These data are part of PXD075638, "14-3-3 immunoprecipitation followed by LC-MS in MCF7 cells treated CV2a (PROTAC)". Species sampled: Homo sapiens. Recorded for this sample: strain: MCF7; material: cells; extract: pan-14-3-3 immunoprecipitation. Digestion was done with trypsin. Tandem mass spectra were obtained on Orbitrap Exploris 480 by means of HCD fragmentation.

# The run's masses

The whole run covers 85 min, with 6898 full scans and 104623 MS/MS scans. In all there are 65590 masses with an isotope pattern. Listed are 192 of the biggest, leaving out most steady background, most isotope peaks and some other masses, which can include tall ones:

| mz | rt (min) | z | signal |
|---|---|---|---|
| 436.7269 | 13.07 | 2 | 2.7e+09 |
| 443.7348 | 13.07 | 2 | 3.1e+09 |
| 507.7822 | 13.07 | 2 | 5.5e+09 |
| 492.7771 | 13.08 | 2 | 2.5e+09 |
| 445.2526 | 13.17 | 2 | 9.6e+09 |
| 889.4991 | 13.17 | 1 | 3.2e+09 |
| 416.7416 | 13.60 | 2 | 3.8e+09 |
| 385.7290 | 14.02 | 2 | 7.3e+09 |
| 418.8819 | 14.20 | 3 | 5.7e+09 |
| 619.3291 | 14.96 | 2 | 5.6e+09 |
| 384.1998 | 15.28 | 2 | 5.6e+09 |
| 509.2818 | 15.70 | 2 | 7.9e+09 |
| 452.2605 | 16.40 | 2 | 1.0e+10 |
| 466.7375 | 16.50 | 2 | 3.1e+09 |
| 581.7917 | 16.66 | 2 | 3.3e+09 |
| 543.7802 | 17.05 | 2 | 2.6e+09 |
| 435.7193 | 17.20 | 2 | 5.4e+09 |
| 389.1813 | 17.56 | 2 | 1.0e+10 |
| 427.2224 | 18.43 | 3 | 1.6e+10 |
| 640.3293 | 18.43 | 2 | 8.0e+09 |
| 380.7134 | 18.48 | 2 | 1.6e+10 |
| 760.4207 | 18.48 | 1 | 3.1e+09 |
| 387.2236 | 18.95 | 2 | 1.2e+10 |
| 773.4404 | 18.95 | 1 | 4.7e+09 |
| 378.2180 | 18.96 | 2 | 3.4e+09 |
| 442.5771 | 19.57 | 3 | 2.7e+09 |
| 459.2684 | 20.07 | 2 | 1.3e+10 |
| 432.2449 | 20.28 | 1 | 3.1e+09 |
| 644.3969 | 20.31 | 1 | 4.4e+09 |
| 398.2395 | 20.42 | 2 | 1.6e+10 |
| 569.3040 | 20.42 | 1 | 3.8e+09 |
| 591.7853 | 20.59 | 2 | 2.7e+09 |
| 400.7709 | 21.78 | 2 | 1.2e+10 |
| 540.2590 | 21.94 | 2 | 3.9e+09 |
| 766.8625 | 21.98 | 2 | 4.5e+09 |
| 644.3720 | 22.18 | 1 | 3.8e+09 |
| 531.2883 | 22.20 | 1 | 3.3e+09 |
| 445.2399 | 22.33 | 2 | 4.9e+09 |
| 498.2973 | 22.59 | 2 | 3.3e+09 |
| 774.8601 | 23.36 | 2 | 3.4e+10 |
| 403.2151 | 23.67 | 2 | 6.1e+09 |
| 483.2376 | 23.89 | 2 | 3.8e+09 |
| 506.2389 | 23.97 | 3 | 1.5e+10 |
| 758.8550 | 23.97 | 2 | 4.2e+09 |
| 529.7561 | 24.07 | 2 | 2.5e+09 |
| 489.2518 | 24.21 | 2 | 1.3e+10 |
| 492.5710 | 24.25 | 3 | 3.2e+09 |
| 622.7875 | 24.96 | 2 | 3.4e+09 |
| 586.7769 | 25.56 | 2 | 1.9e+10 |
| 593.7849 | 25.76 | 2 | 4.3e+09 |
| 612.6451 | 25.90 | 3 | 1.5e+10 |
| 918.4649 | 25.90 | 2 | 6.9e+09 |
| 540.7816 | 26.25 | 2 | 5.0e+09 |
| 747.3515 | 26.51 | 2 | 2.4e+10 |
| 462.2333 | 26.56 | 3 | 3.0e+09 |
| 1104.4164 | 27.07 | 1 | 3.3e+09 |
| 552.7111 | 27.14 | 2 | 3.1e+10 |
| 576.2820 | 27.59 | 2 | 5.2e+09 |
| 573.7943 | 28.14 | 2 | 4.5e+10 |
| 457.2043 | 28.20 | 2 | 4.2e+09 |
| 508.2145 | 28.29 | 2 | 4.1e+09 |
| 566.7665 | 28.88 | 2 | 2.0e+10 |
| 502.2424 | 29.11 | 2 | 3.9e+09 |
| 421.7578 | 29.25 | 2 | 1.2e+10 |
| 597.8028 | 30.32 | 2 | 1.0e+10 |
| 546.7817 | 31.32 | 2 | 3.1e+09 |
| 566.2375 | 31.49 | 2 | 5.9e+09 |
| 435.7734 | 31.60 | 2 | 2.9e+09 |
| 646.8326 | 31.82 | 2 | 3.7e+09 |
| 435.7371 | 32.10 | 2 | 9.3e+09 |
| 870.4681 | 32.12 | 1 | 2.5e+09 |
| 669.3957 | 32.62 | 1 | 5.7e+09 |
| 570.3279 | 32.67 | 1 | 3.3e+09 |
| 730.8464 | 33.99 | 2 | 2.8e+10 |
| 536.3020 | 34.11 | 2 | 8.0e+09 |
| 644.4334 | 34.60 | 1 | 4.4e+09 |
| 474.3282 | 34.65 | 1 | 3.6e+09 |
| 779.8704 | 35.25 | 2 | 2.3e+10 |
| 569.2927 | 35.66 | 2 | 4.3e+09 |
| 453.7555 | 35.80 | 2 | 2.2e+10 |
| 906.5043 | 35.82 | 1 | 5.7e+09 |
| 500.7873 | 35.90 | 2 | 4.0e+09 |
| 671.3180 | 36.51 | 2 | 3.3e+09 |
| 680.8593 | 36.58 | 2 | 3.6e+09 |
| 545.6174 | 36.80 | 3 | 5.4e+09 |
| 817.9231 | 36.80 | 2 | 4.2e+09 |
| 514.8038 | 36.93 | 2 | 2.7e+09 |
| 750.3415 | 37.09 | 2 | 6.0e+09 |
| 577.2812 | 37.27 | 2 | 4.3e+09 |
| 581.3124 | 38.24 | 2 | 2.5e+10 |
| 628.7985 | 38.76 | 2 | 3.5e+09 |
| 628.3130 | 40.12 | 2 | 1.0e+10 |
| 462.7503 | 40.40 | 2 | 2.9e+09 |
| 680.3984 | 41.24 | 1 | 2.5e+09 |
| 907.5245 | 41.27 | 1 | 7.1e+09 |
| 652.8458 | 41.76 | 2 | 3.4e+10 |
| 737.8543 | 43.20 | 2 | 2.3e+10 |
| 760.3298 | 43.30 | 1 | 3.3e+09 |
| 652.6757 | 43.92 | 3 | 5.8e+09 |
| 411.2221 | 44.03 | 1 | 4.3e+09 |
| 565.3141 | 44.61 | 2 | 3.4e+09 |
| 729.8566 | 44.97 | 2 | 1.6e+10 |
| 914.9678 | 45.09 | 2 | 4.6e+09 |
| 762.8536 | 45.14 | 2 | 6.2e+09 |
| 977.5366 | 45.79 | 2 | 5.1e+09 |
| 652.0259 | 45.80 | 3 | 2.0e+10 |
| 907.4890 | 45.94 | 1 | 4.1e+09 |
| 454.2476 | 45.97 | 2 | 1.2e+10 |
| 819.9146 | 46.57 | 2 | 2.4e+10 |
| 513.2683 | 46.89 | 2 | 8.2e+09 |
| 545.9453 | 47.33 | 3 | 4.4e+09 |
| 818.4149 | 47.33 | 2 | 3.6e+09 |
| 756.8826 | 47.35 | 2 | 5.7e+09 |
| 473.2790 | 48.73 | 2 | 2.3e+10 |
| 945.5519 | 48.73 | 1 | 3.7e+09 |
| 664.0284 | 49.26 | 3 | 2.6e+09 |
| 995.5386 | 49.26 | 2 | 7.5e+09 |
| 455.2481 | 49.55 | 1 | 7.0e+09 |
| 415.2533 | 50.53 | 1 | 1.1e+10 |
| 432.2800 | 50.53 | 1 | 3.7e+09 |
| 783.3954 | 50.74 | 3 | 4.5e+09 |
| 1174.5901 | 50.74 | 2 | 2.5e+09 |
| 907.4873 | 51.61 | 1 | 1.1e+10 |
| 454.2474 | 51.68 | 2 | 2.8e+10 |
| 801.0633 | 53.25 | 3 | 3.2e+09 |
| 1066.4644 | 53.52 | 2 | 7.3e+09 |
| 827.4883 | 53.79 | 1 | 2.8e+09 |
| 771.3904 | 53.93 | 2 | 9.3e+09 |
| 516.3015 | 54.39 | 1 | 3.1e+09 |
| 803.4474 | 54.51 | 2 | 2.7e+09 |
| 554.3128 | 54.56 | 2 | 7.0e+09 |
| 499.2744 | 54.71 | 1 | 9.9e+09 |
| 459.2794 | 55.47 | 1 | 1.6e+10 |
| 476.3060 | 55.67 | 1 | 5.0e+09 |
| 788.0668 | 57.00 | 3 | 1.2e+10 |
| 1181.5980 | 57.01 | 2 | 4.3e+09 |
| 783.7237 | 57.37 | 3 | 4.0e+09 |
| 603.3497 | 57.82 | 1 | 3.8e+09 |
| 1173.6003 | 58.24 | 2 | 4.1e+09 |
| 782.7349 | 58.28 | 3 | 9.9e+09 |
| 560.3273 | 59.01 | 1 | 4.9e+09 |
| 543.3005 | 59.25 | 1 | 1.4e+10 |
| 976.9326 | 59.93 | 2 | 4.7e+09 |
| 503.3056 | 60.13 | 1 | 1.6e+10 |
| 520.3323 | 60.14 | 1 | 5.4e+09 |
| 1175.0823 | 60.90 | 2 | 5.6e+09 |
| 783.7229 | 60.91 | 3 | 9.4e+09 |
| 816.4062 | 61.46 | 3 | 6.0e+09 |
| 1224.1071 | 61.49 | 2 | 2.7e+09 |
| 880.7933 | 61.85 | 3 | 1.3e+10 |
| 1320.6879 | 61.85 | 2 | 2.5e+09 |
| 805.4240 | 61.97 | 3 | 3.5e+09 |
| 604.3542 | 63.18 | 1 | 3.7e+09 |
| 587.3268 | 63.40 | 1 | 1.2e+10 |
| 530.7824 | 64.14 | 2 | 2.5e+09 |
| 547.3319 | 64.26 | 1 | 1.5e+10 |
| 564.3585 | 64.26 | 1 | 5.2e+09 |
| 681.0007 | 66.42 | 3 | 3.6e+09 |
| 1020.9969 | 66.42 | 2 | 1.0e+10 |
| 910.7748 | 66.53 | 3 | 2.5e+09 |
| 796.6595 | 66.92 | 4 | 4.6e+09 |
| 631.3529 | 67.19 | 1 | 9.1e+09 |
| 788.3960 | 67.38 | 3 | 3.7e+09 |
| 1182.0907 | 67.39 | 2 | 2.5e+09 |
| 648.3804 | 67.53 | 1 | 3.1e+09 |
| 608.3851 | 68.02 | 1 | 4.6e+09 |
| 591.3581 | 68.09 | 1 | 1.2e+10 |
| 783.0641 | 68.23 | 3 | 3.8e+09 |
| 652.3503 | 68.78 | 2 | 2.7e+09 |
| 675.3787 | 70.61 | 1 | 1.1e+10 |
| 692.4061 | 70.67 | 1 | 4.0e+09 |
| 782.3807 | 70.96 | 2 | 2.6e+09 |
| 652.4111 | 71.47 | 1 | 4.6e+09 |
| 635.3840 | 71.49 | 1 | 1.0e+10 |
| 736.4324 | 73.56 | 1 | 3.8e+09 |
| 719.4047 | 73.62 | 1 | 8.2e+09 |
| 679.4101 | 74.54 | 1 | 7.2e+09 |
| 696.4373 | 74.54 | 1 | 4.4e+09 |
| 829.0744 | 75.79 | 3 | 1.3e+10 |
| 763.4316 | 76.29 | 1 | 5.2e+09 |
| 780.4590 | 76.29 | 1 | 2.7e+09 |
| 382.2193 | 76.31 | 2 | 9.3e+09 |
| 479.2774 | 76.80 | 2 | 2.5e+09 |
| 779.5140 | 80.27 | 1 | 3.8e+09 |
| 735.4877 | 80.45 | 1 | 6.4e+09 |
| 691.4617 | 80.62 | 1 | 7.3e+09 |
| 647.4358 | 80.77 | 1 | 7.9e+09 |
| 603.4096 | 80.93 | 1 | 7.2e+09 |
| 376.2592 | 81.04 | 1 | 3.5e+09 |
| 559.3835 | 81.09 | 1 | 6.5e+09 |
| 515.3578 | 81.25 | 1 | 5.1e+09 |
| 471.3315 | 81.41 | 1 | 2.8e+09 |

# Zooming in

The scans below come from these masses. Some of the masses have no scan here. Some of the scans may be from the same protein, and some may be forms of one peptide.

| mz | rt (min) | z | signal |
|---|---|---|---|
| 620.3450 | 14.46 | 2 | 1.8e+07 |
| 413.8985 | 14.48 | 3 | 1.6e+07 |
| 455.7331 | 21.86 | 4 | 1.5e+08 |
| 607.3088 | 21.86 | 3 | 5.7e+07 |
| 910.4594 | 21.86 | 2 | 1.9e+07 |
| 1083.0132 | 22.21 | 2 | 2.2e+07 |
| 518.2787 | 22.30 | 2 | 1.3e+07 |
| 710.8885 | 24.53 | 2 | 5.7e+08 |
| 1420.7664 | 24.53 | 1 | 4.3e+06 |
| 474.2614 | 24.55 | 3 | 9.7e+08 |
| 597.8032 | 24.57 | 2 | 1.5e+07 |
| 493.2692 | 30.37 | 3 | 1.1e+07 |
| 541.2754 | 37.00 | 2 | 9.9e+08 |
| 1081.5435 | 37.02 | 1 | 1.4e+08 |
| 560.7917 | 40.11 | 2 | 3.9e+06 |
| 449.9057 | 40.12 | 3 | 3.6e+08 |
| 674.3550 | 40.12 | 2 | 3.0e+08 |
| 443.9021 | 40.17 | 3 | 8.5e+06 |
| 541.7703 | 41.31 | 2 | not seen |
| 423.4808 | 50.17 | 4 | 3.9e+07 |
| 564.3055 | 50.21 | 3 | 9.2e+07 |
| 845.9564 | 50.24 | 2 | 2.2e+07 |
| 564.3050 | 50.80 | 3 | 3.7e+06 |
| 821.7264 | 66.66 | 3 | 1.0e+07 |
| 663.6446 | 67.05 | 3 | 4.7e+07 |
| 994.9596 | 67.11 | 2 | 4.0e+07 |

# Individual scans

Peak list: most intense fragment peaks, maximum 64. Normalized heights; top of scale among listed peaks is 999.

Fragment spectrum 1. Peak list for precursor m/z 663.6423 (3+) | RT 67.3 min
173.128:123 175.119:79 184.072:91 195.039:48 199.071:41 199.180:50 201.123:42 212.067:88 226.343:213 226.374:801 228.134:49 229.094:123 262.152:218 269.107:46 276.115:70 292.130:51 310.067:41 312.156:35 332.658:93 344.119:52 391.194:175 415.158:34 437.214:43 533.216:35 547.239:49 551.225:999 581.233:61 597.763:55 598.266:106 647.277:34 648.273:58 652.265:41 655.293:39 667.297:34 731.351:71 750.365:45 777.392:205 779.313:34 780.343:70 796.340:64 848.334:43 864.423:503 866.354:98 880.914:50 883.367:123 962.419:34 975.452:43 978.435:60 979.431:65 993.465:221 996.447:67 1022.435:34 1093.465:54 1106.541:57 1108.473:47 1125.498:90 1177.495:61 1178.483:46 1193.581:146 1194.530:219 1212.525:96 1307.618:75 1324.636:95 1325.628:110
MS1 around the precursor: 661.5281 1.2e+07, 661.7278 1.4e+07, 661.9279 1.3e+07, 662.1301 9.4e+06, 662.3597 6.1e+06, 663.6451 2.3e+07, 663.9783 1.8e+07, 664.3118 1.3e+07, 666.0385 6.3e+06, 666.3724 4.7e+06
Interpreted peaks: y1 +R = 175.119, y2 +S = 262.152, y3 +E = 391.194, y4 +C[+57.0215] = 551.225, y4 2+ = 276.115, y5 2+ +I = 332.658, y6 +L = 777.392, y7 +S = 864.423, y8 +E = 993.465, y9 +L = 1106.541, y10 +S = 1193.581, y11 +M = 1324.636, y12 2+ +H = 731.351, y15 2+ +DAL = 880.914, b2 +NN = 229.094, b3 +D = 344.119, b4 +A = 415.158, b7 +LHM = 796.340, b8 +S = 883.367, b9 +L = 996.447, b10 +E = 1125.498, b11 +S = 1212.525, b12 +L = 1325.628, y4-H2O = 533.216, y8-H2O = 975.452, b2-NH3 = 212.067, b6-NH3 = 648.273, b7-NH3 = 779.313, b8-NH3 = 866.354, b9-H2O = 978.435, b9-NH3 = 979.431, b10-NH3 = 1108.473, b11-H2O = 1194.530, b11-H2O 2+ = 597.763, b11-NH3 2+ = 598.266, b12-H2O = 1307.618, SL-CO internal = 173.128, SL internal = 201.123, HM internal = 269.107, DALH internal = 437.214
Sequence: NNDALHMSLESLIC[+57.0215]ESR
Probability: 0.99
Alternatives: none close
Protein: Unconventional myosin-VI (MYO6, Q9UM54)

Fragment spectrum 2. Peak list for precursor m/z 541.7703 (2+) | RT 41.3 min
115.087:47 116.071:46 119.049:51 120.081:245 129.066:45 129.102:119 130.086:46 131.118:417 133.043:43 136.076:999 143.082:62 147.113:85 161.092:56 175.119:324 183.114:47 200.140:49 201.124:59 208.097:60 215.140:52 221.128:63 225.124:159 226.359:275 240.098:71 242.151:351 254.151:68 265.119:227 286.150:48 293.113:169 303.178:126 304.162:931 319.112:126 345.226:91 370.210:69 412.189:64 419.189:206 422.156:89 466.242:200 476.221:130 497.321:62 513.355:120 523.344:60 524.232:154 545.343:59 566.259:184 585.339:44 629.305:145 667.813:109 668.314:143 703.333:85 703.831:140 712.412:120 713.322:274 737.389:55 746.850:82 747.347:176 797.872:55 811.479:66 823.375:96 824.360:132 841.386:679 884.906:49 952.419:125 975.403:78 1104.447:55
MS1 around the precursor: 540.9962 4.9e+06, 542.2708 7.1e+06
Interpreted peaks: y1 +R = 175.119, y2 +E = 304.162, y3 +N[+0.9840] = 419.189, y4 +F = 566.259, y5 +F = 713.322, y6 +Q = 841.386, b2 +LQ = 242.151, b3 +Q = 370.210, y2-H2O = 286.150, y6-H2O = 823.375, y6-NH3 = 824.360, y6-H2O 2+ = 412.189, y7-NH3 = 952.419, y7-H2O 2+ = 476.221, b2-NH3 = 225.124, F immonium = 120.081
Sequence: LQQFFN[+0.9840]ER
Probability: 0.99
Alternatives: none close
Protein: Unconventional myosin-VI (MYO6, Q9UM54)

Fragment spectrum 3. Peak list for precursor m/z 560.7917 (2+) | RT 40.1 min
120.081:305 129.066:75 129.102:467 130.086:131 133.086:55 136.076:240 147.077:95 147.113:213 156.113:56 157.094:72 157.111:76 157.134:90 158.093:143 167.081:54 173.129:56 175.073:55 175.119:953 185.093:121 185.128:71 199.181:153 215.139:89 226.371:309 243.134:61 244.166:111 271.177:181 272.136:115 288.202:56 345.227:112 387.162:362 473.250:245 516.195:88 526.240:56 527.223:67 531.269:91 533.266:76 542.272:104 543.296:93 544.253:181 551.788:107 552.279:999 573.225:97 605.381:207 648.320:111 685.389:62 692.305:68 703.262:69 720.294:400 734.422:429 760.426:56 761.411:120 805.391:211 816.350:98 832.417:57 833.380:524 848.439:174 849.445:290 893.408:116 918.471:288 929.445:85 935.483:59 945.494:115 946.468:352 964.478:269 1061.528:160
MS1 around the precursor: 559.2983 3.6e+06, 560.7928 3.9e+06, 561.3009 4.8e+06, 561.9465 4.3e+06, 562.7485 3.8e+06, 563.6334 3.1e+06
Interpreted peaks: y1 +R = 175.119, y2 +I = 288.202, y5 +GFI = 605.381, y6 +E = 734.422, y7 +D = 849.445, y8 +D = 964.478, b2 +RD = 272.136, b3 +D = 387.162, b5 +EG = 573.225, b6 +F = 720.294, b7 +I = 833.380, b8 +I = 946.468, y1-NH3 = 158.093, y2-NH3 = 271.177, y7-NH3 = 832.417, b6-NH3 = 703.262, b7-NH3 = 816.350, b8-NH3 = 929.445, a6 = 692.305, a8 = 918.471, precursor-H2O 2+ = 551.788, precursor-NH3 2+ = 552.279, F immonium = 120.081
Sequence: RDDEGFIIR
Probability: 0.99
Alternatives: none close
Protein: Unconventional myosin-VI (MYO6, Q9UM54)

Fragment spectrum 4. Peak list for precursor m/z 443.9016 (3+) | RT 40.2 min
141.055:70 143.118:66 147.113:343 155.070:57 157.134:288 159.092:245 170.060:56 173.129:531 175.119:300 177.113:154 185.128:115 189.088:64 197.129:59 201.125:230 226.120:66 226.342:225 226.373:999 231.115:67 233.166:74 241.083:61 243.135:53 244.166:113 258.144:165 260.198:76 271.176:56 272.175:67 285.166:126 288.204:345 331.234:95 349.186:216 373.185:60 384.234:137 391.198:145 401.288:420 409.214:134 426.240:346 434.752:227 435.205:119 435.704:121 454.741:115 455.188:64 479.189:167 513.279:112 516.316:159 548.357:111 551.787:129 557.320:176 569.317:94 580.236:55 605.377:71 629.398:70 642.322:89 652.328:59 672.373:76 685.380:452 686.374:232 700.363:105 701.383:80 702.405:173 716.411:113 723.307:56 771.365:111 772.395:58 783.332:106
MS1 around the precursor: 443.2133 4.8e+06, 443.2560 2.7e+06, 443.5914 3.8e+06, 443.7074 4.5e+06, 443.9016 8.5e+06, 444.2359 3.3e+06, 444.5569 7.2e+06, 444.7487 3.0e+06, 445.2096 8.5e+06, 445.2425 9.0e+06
Interpreted peaks: y1 +R = 175.119, y2 +I = 288.204, y3 +I = 401.288, y4 +F = 548.357, y5 +G = 605.377, y6 +E[-18.0106] = 716.411, y9 2+ +RDD = 551.787, b3 +NIR = 384.234, y2-NH3 = 271.176
Sequence: NIRDDE[-18.0106]GFIIR
Probability: 0.30
Alternatives: NIRD[-18.0106]DEGFIIR 0.30; NIRDD[-18.0106]EGFIIR 0.30
The site of the modification is ambiguous.
Protein: Unconventional myosin-VI (MYO6, Q9UM54)

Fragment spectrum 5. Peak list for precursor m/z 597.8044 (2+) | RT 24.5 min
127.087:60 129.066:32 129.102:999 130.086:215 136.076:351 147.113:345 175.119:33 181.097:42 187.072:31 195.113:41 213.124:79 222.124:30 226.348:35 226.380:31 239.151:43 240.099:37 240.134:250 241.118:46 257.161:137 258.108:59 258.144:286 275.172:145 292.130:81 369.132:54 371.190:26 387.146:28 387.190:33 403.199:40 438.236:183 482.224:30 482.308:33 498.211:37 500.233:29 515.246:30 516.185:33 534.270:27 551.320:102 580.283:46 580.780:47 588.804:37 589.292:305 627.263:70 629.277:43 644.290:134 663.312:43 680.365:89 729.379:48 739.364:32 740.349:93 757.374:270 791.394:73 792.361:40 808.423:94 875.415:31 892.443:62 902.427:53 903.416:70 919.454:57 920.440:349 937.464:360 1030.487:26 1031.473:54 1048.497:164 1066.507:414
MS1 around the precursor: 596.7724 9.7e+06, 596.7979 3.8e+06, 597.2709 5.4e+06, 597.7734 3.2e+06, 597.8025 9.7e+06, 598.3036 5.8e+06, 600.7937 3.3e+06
Interpreted peaks: y1 +K = 147.113, y2 +Q = 275.172, y3 +Y = 438.236, y4 +L = 551.320, y5 +E = 680.365, y6 +Q = 808.423, y7 +E = 937.464, y8 +E = 1066.507, b2 +KE = 258.144, b3 +E = 387.190, b4 +Q = 515.246, b5 +E = 644.290, b6 +L = 757.374, b7 +Y = 920.440, b8 +Q = 1048.497, y1-H2O = 129.102, y1-NH3 = 130.086, y2-H2O = 257.161, y6-NH3 = 791.394, y7-H2O = 919.454, b2-H2O = 240.134, b2-NH3 = 241.118, b5-NH3 = 627.263, b6-H2O = 739.364, b6-NH3 = 740.349, b7-H2O = 902.427, b7-NH3 = 903.416, b8-H2O = 1030.487, b8-NH3 = 1031.473, a6 = 729.379, a7 = 892.443, precursor-H2O 2+ = 588.804, precursor-NH3 2+ = 589.292, EQ-H2O internal = 240.099, EQ internal = 258.108, YQ internal = 292.130, QEL internal = 371.190, EQEL internal = 500.233, Y immonium = 136.076
Sequence: KEEQELYQK
Probability: 0.99
Alternatives: none close
Protein: Unconventional myosin-VI (MYO6, Q9UM54)

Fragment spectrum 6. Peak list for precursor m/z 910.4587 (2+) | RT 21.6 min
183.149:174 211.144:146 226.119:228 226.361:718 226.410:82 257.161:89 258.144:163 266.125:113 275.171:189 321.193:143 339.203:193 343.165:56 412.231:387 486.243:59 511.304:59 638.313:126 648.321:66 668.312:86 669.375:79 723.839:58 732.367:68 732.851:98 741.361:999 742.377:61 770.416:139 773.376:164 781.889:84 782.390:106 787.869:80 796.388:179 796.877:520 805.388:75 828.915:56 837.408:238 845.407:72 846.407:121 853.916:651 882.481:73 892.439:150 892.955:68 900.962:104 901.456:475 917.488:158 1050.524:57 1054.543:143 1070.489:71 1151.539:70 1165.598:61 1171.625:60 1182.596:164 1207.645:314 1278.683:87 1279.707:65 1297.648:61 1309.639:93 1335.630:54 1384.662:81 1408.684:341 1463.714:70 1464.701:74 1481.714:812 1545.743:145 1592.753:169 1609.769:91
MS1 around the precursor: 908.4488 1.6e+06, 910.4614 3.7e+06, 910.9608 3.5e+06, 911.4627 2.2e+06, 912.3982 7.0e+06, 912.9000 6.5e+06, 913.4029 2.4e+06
Interpreted peaks: y2 +QK = 275.171, y3 +H = 412.231, y4 +V = 511.304, y6 +SA = 669.375, y7 +T = 770.416, y8 +F = 917.488, y9 +H = 1054.543, y10 +Q = 1182.596, y12 +SD = 1384.662, y13 +P = 1481.714, y13 2+ = 741.361, y14 +Q = 1609.769, y14 2+ = 805.388, y15 2+ +P = 853.916, b2 +LP = 211.144, b3 +Q = 339.203, b6 +PSD = 638.313, b10 = 1151.539, b13 +SAV = 1408.684, b14 +H = 1545.743, b14 2+ = 773.376, b15 2+ +Q = 837.408, y2-H2O = 257.161, y2-NH3 = 258.144, y13-H2O = 1463.714, y13-NH3 = 1464.701, y13-NH3 2+ = 732.851, y14-NH3 = 1592.753, y14-H2O 2+ = 796.388, y14-NH3 2+ = 796.877, y15-NH3 2+ = 845.407, b3-H2O = 321.193, a2 = 183.149, precursor-H2O 2+ = 901.456, PQ internal = 226.119, QH internal = 266.125
Sequence: LPQPSDQHFTSAVHQK
Probability: 0.99
Alternatives: none close
Protein: Unconventional myosin-VI (MYO6, Q9UM54)

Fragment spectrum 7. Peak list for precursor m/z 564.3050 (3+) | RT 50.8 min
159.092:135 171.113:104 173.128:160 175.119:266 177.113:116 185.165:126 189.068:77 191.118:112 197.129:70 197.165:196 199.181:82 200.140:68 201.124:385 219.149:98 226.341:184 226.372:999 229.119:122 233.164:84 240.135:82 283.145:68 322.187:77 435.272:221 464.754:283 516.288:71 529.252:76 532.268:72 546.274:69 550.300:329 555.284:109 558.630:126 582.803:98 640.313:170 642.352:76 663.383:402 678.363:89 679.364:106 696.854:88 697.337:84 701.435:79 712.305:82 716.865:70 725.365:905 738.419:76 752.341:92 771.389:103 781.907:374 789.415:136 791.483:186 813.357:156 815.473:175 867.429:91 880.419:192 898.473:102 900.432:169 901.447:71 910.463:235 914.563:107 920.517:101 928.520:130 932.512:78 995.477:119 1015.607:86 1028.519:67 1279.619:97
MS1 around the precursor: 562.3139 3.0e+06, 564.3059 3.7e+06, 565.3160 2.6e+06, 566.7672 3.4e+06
Interpreted peaks: y1 +R = 175.119, y2 +F = 322.187, y3 +L = 435.272, y4 +D = 550.300, y5 +L = 663.383, y6 +K = 791.483, y7 +E = 920.517, y9 2+ +DE = 582.803, y10 +D = 1279.619, y10 2+ = 640.313, y11 2+ +L = 696.854, y12 2+ +G = 725.365, y13 2+ +I = 781.907, b6 = 642.352, b7 +E = 771.389, b8 +E = 900.432, b9 +K = 1028.519, precursor-NH3 3+ = 558.630
Sequence: KIGLDDEEKLDLFR
Probability: 0.99
Alternatives: none close
Protein: Unconventional myosin-VI (MYO6, Q9UM54)

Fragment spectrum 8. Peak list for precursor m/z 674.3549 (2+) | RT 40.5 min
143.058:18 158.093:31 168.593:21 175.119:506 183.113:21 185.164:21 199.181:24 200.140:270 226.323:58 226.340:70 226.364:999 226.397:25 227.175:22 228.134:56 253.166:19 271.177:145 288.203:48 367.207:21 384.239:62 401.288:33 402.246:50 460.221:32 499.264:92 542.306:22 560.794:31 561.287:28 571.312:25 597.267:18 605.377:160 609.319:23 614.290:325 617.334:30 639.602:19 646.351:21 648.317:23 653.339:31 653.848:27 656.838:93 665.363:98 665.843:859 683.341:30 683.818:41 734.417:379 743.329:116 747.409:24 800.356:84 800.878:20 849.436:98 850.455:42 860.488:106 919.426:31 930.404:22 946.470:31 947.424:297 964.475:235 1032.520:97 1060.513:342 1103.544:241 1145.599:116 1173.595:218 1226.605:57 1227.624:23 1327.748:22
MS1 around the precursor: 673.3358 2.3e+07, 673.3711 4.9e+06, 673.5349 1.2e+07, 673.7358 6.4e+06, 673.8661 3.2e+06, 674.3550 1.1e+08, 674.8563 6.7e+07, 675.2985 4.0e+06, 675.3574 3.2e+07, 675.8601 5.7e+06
Compared with scan 3, the neutral mass is about 227.13 Da heavier. Recurring here: scan 3's y1, y2, y5, y6 and y8. Moved by the same mass: that scan's b2 to 499.264 (b4 here), b3 to 614.290 (b5 here), b5 to 800.356 (b7 here), b6 to 947.424 (b8 here), b7 to 1060.513 (b9 here).
Interpreted peaks: y1 +R = 175.119, y2 +I = 288.203, y3 +I = 401.288, y5 +GF = 605.377, y6 +E = 734.417, y8 +DD = 964.475, y9 2+ +R = 560.794, y10 2+ +I = 617.334, b2 +NI = 228.134, b3 +R = 384.239, b4 +D = 499.264, b5 +D = 614.290, b6 +E = 743.329, b7 +G = 800.356, b8 +F = 947.424, b9 +I = 1060.513, b10 +I = 1173.595, y1-NH3 = 158.093, y2-NH3 = 271.177, y8-H2O = 946.470, y9-NH3 = 1103.544, b3-NH3 = 367.207, b5-NH3 = 597.267, b8-NH3 = 930.404, a2 = 200.140, a8 = 919.426, a9 = 1032.520, a10 = 1145.599, precursor-NH3 2+ = 665.843, II-CO internal = 199.181, II internal = 227.175
Sequence: NIRDDEGFIIR
Probability: 0.99
Alternatives: none close
Protein: Unconventional myosin-VI (MYO6, Q9UM54)

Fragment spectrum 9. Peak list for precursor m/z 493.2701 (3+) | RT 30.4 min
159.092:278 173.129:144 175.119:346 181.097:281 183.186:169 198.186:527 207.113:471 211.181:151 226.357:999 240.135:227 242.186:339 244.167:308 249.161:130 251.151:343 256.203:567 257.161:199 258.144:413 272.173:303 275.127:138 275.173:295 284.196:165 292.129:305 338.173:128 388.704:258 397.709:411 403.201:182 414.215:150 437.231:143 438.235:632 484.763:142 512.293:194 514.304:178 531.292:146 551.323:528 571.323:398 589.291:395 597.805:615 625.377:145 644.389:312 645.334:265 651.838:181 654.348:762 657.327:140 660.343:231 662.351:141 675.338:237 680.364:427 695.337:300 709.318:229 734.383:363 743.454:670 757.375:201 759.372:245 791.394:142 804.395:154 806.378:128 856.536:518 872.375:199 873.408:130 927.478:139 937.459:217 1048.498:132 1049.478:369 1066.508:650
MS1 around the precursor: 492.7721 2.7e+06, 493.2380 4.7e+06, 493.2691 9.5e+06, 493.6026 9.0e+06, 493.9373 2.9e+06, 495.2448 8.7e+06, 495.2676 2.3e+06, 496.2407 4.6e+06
Relative to scan 5, the neutral mass is about 283.19 Da heavier. Shared peaks include that scan's y2, y3, y4, y5, y7 and y8. Shifted by that mass: scan 5's b5 to 927.478 (b7 here).
Interpreted peaks: y2 +QK = 275.173, y3 +Y = 438.235, y4 +L = 551.323, y5 +E = 680.364, y7 +EQ = 937.459, y8 +E = 1066.508, y9 2+ +K = 597.805, y10 2+ +L = 654.348, b2 +[+57.0215]-IL = 284.196, b7 = 927.478, y2-H2O = 257.161, y2-NH3 = 258.144, y5-H2O = 662.351, y6-NH3 = 791.394, y8-H2O = 1048.498, y8-NH3 = 1049.478, y9-NH3 2+ = 589.291, a2 = 256.203
Sequence: [+57.0215]-ILKEEQELYQK
Probability: 0.85
Alternatives: none close
Protein: Unconventional myosin-VI (MYO6, Q9UM54)

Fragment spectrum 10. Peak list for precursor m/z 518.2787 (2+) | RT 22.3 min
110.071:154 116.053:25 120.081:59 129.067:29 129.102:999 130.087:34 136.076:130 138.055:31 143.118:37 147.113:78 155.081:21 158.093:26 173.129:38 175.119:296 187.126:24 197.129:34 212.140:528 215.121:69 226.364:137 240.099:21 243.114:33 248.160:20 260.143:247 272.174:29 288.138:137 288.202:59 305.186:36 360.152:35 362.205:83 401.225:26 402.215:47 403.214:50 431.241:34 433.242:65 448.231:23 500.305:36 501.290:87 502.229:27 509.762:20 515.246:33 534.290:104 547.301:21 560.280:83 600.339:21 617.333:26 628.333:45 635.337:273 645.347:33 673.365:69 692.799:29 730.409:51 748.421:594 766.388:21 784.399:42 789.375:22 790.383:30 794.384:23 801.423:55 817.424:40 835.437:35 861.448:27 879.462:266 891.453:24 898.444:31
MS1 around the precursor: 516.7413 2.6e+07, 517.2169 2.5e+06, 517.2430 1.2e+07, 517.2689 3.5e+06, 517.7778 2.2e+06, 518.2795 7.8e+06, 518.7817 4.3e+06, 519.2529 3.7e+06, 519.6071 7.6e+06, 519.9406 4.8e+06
Interpreted peaks: y1 +K = 147.113, y2 +T = 248.160, y3 +G = 305.186, y4 +G = 362.205, y5 +A = 433.242, y6 +T = 534.290, y7 +T = 635.337, y8 +L = 748.421, y9 +M = 879.462, b2 +[+57.0215]-VM = 288.138, b3 +L = 401.225, y1-NH3 = 130.087, y7-H2O = 617.333, y8-H2O = 730.409, y9-H2O = 861.448, a1 = 129.102, a2 = 260.143, precursor-NH3 2+ = 509.762, AG internal = 129.067
Sequence: [+57.0215]-VMLTTAGGTK
Probability: 0.80
Alternatives: none close
Protein: Unconventional myosin-VI (MYO6, Q9UM54), if the peptide is right

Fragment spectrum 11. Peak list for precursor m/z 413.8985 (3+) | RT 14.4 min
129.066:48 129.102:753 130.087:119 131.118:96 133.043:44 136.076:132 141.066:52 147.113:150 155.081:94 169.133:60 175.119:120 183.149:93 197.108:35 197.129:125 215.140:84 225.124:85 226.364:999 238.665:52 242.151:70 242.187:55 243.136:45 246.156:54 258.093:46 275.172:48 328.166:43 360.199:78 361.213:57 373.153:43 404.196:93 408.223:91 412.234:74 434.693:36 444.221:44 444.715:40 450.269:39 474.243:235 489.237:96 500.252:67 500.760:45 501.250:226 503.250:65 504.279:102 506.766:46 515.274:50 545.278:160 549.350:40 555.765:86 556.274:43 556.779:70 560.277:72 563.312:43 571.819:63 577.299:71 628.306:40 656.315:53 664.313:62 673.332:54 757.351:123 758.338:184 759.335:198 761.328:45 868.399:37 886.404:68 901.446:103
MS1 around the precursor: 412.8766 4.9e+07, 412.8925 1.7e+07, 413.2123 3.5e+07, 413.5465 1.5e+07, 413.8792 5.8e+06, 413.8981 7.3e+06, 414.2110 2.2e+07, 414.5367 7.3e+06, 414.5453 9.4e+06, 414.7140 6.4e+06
Interpreted peaks: y1 +R = 175.119, y2 +A = 246.156, y3 +N = 360.199, y4 +N = 474.243, y5 +A = 545.278, y6 +Q = 673.332, y8 +VE = 901.446, y9 2+ +K = 515.274, y10 2+ +L = 571.819, y6-NH3 = 656.315, y9-NH3 2+ = 506.766, b5-H2O 2+ = 275.172, a2 = 183.149, precursor-NH3 3+ = 408.223
Sequence: PLKVEQANNAR
Probability: 0.99
Alternatives: none close
Protein: Unconventional myosin-VI (MYO6, Q9UM54)

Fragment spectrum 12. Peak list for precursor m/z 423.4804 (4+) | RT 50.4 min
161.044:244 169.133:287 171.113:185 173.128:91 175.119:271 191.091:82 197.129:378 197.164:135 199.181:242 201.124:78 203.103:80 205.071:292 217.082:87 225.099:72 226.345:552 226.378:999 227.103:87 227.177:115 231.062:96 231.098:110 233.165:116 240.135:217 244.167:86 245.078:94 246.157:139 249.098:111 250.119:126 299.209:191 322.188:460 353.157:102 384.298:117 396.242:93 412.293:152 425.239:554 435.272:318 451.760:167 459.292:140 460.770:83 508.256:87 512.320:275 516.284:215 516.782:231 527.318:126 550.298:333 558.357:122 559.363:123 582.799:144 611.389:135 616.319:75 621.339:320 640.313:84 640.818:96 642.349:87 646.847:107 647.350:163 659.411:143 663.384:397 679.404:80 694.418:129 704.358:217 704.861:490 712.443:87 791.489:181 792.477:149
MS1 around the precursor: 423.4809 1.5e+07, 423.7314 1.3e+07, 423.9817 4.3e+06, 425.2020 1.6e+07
The same neutral mass as scan 7, at another charge and at about the same time. Shared peaks include that scan's b6, y1, y2, y3, y4, y5, y9 2+ and y10 2+.
Interpreted peaks: y1 +R = 175.119, y2 +F = 322.188, y3 +L = 435.272, y4 +D = 550.298, y5 +L = 663.384, y6 2+ +K = 396.242, y7 2+ +E = 460.770, y9 2+ +DE = 582.799, y10 2+ +D = 640.313, b3 +KIG = 299.209, b4 +L = 412.293, b5 +D = 527.318, b6 +D = 642.349, y7-H2O 2+ = 451.760, y8-H2O 2+ = 516.284, a4 = 384.298, y8-H2O 2+ M+1 = 516.782, y10 2+ M+1 = 640.818
Sequence: KIGLDDEEKLDLFR
Probability: 0.99
Alternatives: none close
Protein: Unconventional myosin-VI (MYO6, Q9UM54)

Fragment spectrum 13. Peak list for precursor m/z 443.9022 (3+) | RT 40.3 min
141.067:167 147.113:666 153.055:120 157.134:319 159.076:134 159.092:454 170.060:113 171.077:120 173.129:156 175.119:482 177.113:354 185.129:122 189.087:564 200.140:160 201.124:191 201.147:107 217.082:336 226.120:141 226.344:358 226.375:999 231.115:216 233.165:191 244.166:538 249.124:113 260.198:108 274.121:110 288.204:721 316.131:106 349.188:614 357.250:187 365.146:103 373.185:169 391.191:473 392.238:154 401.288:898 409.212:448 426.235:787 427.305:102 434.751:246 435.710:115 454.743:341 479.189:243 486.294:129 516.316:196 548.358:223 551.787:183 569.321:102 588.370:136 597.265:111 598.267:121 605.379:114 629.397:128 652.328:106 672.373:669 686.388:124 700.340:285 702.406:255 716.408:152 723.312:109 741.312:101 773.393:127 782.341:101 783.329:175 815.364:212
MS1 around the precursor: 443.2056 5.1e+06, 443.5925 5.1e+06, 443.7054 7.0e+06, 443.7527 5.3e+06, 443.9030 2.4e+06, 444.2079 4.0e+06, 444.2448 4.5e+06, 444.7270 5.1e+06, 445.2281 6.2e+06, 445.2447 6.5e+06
Against scan 8, the neutral mass is about 18.01 Da lighter. Recurring here: that scan's y1, y2, y3 and y5. Moved by the same mass, divided by the ion's charge: that scan's b7 to 782.341, y6 to 716.408, y9 2+ to 551.787.
Interpreted peaks: y1 +R = 175.119, y2 +I = 288.204, y3 +I = 401.288, y3 2+ = 201.147, y4 +F = 548.358, y5 +G = 605.379, y6 +E[-18.0106] = 716.408, y9 2+ +RDD = 551.787, b7 = 782.341, b5-NH3 = 597.265, a2 = 200.140
Sequence: NIRDDE[-18.0106]GFIIR
Probability: 0.60
Alternatives: NIRDD[-18.0106]EGFIIR 0.15; NIRD[-18.0106]DEGFIIR 0.15
The site of the modification is ambiguous.
Protein: Unconventional myosin-VI (MYO6, Q9UM54)

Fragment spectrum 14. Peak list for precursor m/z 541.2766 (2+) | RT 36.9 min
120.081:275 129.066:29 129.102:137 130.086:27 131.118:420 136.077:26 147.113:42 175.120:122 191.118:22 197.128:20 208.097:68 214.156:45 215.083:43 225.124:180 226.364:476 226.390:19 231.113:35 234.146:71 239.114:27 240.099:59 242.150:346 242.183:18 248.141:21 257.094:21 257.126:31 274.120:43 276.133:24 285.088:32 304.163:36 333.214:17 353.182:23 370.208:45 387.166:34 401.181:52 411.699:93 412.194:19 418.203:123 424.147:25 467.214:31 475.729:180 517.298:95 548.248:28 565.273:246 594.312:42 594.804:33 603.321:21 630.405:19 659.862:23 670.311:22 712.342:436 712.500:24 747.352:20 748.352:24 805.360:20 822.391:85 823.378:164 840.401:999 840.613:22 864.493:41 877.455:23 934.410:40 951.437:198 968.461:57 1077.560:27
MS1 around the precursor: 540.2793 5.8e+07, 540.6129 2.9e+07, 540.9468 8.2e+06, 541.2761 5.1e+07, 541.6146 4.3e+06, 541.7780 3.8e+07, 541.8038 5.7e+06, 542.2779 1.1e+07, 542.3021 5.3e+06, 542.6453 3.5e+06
Against scan 2, the neutral mass is about 0.99 Da lighter. Shared peaks include that scan's b2, b3, y1 and y2. Moved by the same mass: that scan's y3 to 418.203, y4 to 565.273, y5 to 712.342, y6 to 840.401.
Interpreted peaks: y1 +R = 175.120, y2 +E = 304.163, y3 +N = 418.203, y4 +F = 565.273, y5 +F = 712.342, y6 +Q = 840.401, y7 +Q = 968.461, b2 +LQ = 242.150, b3 +Q = 370.208, y3-NH3 = 401.181, y4-NH3 = 548.248, y6-H2O = 822.391, y6-NH3 = 823.378, y6-H2O 2+ = 411.699, y6-NH3 2+ = 412.194, y7-NH3 = 951.437, y7-H2O 2+ = 475.729, b2-NH3 = 225.124, b3-NH3 = 353.182, a2 = 214.156, QF-CO internal = 248.141, QQ internal = 257.126, QF internal = 276.133, F immonium = 120.081
Sequence: LQQFFNER
Probability: 0.99
Alternatives: none close
Protein: Unconventional myosin-VI (MYO6, Q9UM54)

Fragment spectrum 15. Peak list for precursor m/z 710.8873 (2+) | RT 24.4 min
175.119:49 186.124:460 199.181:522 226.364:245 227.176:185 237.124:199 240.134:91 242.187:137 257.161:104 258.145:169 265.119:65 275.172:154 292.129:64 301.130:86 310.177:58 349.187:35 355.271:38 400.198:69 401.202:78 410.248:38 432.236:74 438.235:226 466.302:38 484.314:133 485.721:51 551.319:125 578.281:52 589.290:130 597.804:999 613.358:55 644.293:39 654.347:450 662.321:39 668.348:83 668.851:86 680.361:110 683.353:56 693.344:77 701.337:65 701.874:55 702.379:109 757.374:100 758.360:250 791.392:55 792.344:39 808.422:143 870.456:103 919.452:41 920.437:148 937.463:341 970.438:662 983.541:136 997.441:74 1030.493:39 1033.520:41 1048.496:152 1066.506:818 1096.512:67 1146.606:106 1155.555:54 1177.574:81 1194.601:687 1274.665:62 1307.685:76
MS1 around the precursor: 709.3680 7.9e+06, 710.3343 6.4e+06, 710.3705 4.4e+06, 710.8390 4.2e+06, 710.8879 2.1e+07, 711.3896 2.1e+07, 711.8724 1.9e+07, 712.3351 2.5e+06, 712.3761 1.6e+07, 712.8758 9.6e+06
Against scan 9, this peptide measures about 57.03 Da lighter. The peaks in common include that scan's y2, y3, y4, y5, y7, y8, y9 2+ and y10 2+. Moved by the same mass: scan 9's b7 to 870.456.
Interpreted peaks: y2 +QK = 275.172, y3 +Y = 438.235, y4 +L = 551.319, y5 +E = 680.361, y6 +Q = 808.422, y7 +E = 937.463, y8 +E = 1066.506, y9 +K = 1194.601, y9 2+ = 597.804, y10 +L = 1307.685, y10 2+ = 654.347, b2 +IL = 227.176, b3 +K = 355.271, b4 +E = 484.314, b5 +E = 613.358, b7 +QE = 870.456, b8 +L = 983.541, b9 +Y = 1146.606, b10 +Q = 1274.665, y2-H2O = 257.161, y2-NH3 = 258.145, y6-NH3 = 791.392, y7-H2O = 919.452, y7-NH3 = 920.437, y8-H2O = 1048.496, y9-NH3 = 1177.574, y9-NH3 2+ = 589.290, b4-H2O = 466.302, a2 = 199.181, precursor-NH3 2+ = 702.379, LK internal = 242.187, YQ internal = 292.129
Sequence: ILKEEQELYQK
Probability: 0.99
Alternatives: none close
Protein: Unconventional myosin-VI (MYO6, Q9UM54)
Probable co-eluting peptide: TYGKPDGPGDAWR, 2+, precursor 710.34. Ions: y1 = 175.119, b2 = 265.119, y3 = 432.236, y6 = 701.337, y7 = 758.360, y9 = 970.438, y11 = 1155.555

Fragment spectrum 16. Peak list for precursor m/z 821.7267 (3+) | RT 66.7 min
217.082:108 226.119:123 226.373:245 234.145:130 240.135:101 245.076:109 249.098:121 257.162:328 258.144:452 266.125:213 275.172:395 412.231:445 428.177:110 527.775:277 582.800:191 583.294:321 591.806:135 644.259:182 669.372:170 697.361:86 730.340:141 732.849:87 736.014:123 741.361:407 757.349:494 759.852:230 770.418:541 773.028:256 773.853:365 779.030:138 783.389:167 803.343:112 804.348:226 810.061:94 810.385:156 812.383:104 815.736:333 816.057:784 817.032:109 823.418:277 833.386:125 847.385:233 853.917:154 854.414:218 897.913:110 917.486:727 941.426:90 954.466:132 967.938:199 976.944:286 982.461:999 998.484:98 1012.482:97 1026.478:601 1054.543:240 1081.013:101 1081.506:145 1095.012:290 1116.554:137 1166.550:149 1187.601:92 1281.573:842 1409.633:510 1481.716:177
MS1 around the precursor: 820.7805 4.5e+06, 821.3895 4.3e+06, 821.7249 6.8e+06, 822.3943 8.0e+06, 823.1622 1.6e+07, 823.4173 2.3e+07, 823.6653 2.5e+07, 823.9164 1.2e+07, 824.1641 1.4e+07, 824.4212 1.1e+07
Compared with scan 6, the neutral mass is about 643.26 Da heavier. Recurring here: scan 6's y3, y6, y7, y8, y9, y13, y13 2+ and y15 2+. Shifted by that mass, divided by the ion's charge: that scan's b3 to 982.461 (b8 here), b6 to 1281.573 (b11 here), b14 2+ to 1095.012 (b19 2+ here).
Interpreted peaks: y2 +QK = 275.172, y3 +H = 412.231, y6 +SAV = 669.372, y7 +T = 770.418, y8 +F = 917.486, y9 +H = 1054.543, y9 2+ = 527.775, y10 2+ +Q = 591.806, y13 +PSD = 1481.716, y13 2+ = 741.361, y15 2+ +PQ = 853.917, y18 3+ +NRL = 697.361, y20 3+ +EE = 783.389, b2 +DE = 245.076, b5 +ENR = 644.259, b6 +L = 757.349, b8 +PQ = 982.461, b10 +PS = 1166.550, b11 +D = 1281.573, b12 +Q = 1409.633, b13 2+ +H = 773.853, b14 2+ +F = 847.385, b15 2+ +T = 897.913, b16 2+ +S = 941.426, b17 2+ +A = 976.944, b18 2+ +V = 1026.478, b19 2+ +H = 1095.012, y2-H2O = 257.162, y2-NH3 = 258.144, y10-H2O 2+ = 582.800, y10-NH3 2+ = 583.294, y13-NH3 2+ = 732.849, b17-H2O 2+ = 967.938, a2 = 217.082, a8 = 954.466, precursor-NH3 3+ = 816.057, PQ internal = 226.119, QH internal = 266.125, QPSD internal = 428.177, y15 2+ M+1 = 854.414
Sequence: DEENRLPQPSDQHFTSAVHQK
Probability: 0.99
Alternatives: none close
Protein: Unconventional myosin-VI (MYO6, Q9UM54)

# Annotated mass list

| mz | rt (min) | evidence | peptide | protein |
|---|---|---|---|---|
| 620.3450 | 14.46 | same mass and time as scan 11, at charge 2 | PLKVEQANNAR | MYO6 |
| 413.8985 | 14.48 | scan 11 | PLKVEQANNAR | MYO6 |
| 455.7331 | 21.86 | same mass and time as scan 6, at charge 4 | LPQPSDQHFTSAVHQK | MYO6 |
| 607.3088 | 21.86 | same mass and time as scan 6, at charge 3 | LPQPSDQHFTSAVHQK | MYO6 |
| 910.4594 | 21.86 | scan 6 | LPQPSDQHFTSAVHQK | MYO6 |
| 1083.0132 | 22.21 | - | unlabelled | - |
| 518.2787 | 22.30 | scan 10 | [+57.0215]-VMLTTAGGTK (uncertain) | MYO6, if the peptide is right |
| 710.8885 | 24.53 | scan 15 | ILKEEQELYQK | MYO6 |
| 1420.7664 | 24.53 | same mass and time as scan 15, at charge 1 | ILKEEQELYQK | MYO6 |
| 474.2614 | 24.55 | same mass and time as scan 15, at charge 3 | ILKEEQELYQK | MYO6 |
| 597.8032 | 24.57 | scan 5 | KEEQELYQK | MYO6 |
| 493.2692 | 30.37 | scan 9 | [+57.0215]-ILKEEQELYQK | MYO6 |
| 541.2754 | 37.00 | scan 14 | LQQFFNER | MYO6 |
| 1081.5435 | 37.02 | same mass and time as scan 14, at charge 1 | LQQFFNER | MYO6 |
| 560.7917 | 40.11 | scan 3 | RDDEGFIIR | MYO6 |
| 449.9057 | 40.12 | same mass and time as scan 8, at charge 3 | NIRDDEGFIIR | MYO6 |
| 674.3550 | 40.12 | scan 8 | NIRDDEGFIIR | MYO6 |
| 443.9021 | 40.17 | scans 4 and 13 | NIRDDE[-18.0106]GFIIR (site uncertain) | MYO6 |
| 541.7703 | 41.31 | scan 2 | LQQFFN[+0.9840]ER | MYO6 |
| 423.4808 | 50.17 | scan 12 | KIGLDDEEKLDLFR | MYO6 |
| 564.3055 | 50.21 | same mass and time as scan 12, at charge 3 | KIGLDDEEKLDLFR | MYO6 |
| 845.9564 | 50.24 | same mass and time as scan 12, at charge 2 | KIGLDDEEKLDLFR | MYO6 |
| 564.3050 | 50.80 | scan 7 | KIGLDDEEKLDLFR | MYO6 |
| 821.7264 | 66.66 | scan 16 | DEENRLPQPSDQHFTSAVHQK | MYO6 |
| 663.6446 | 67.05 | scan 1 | NNDALHMSLESLIC[+57.0215]ESR | MYO6 |
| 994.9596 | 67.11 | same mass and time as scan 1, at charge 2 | NNDALHMSLESLIC[+57.0215]ESR | MYO6 |

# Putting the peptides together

- Scans 1, 2, 3, 4, 5, 6, 7, 8, 9, 11, 12, 13, 14, 15 and 16: 10 peptides of Unconventional myosin-VI (MYO6, Q9UM54). These scans cover residues 326-339, 410-420, 480-498, 530-550, 570-580 and 597-613 of its 1294 residues. Scan 10 may belong here too.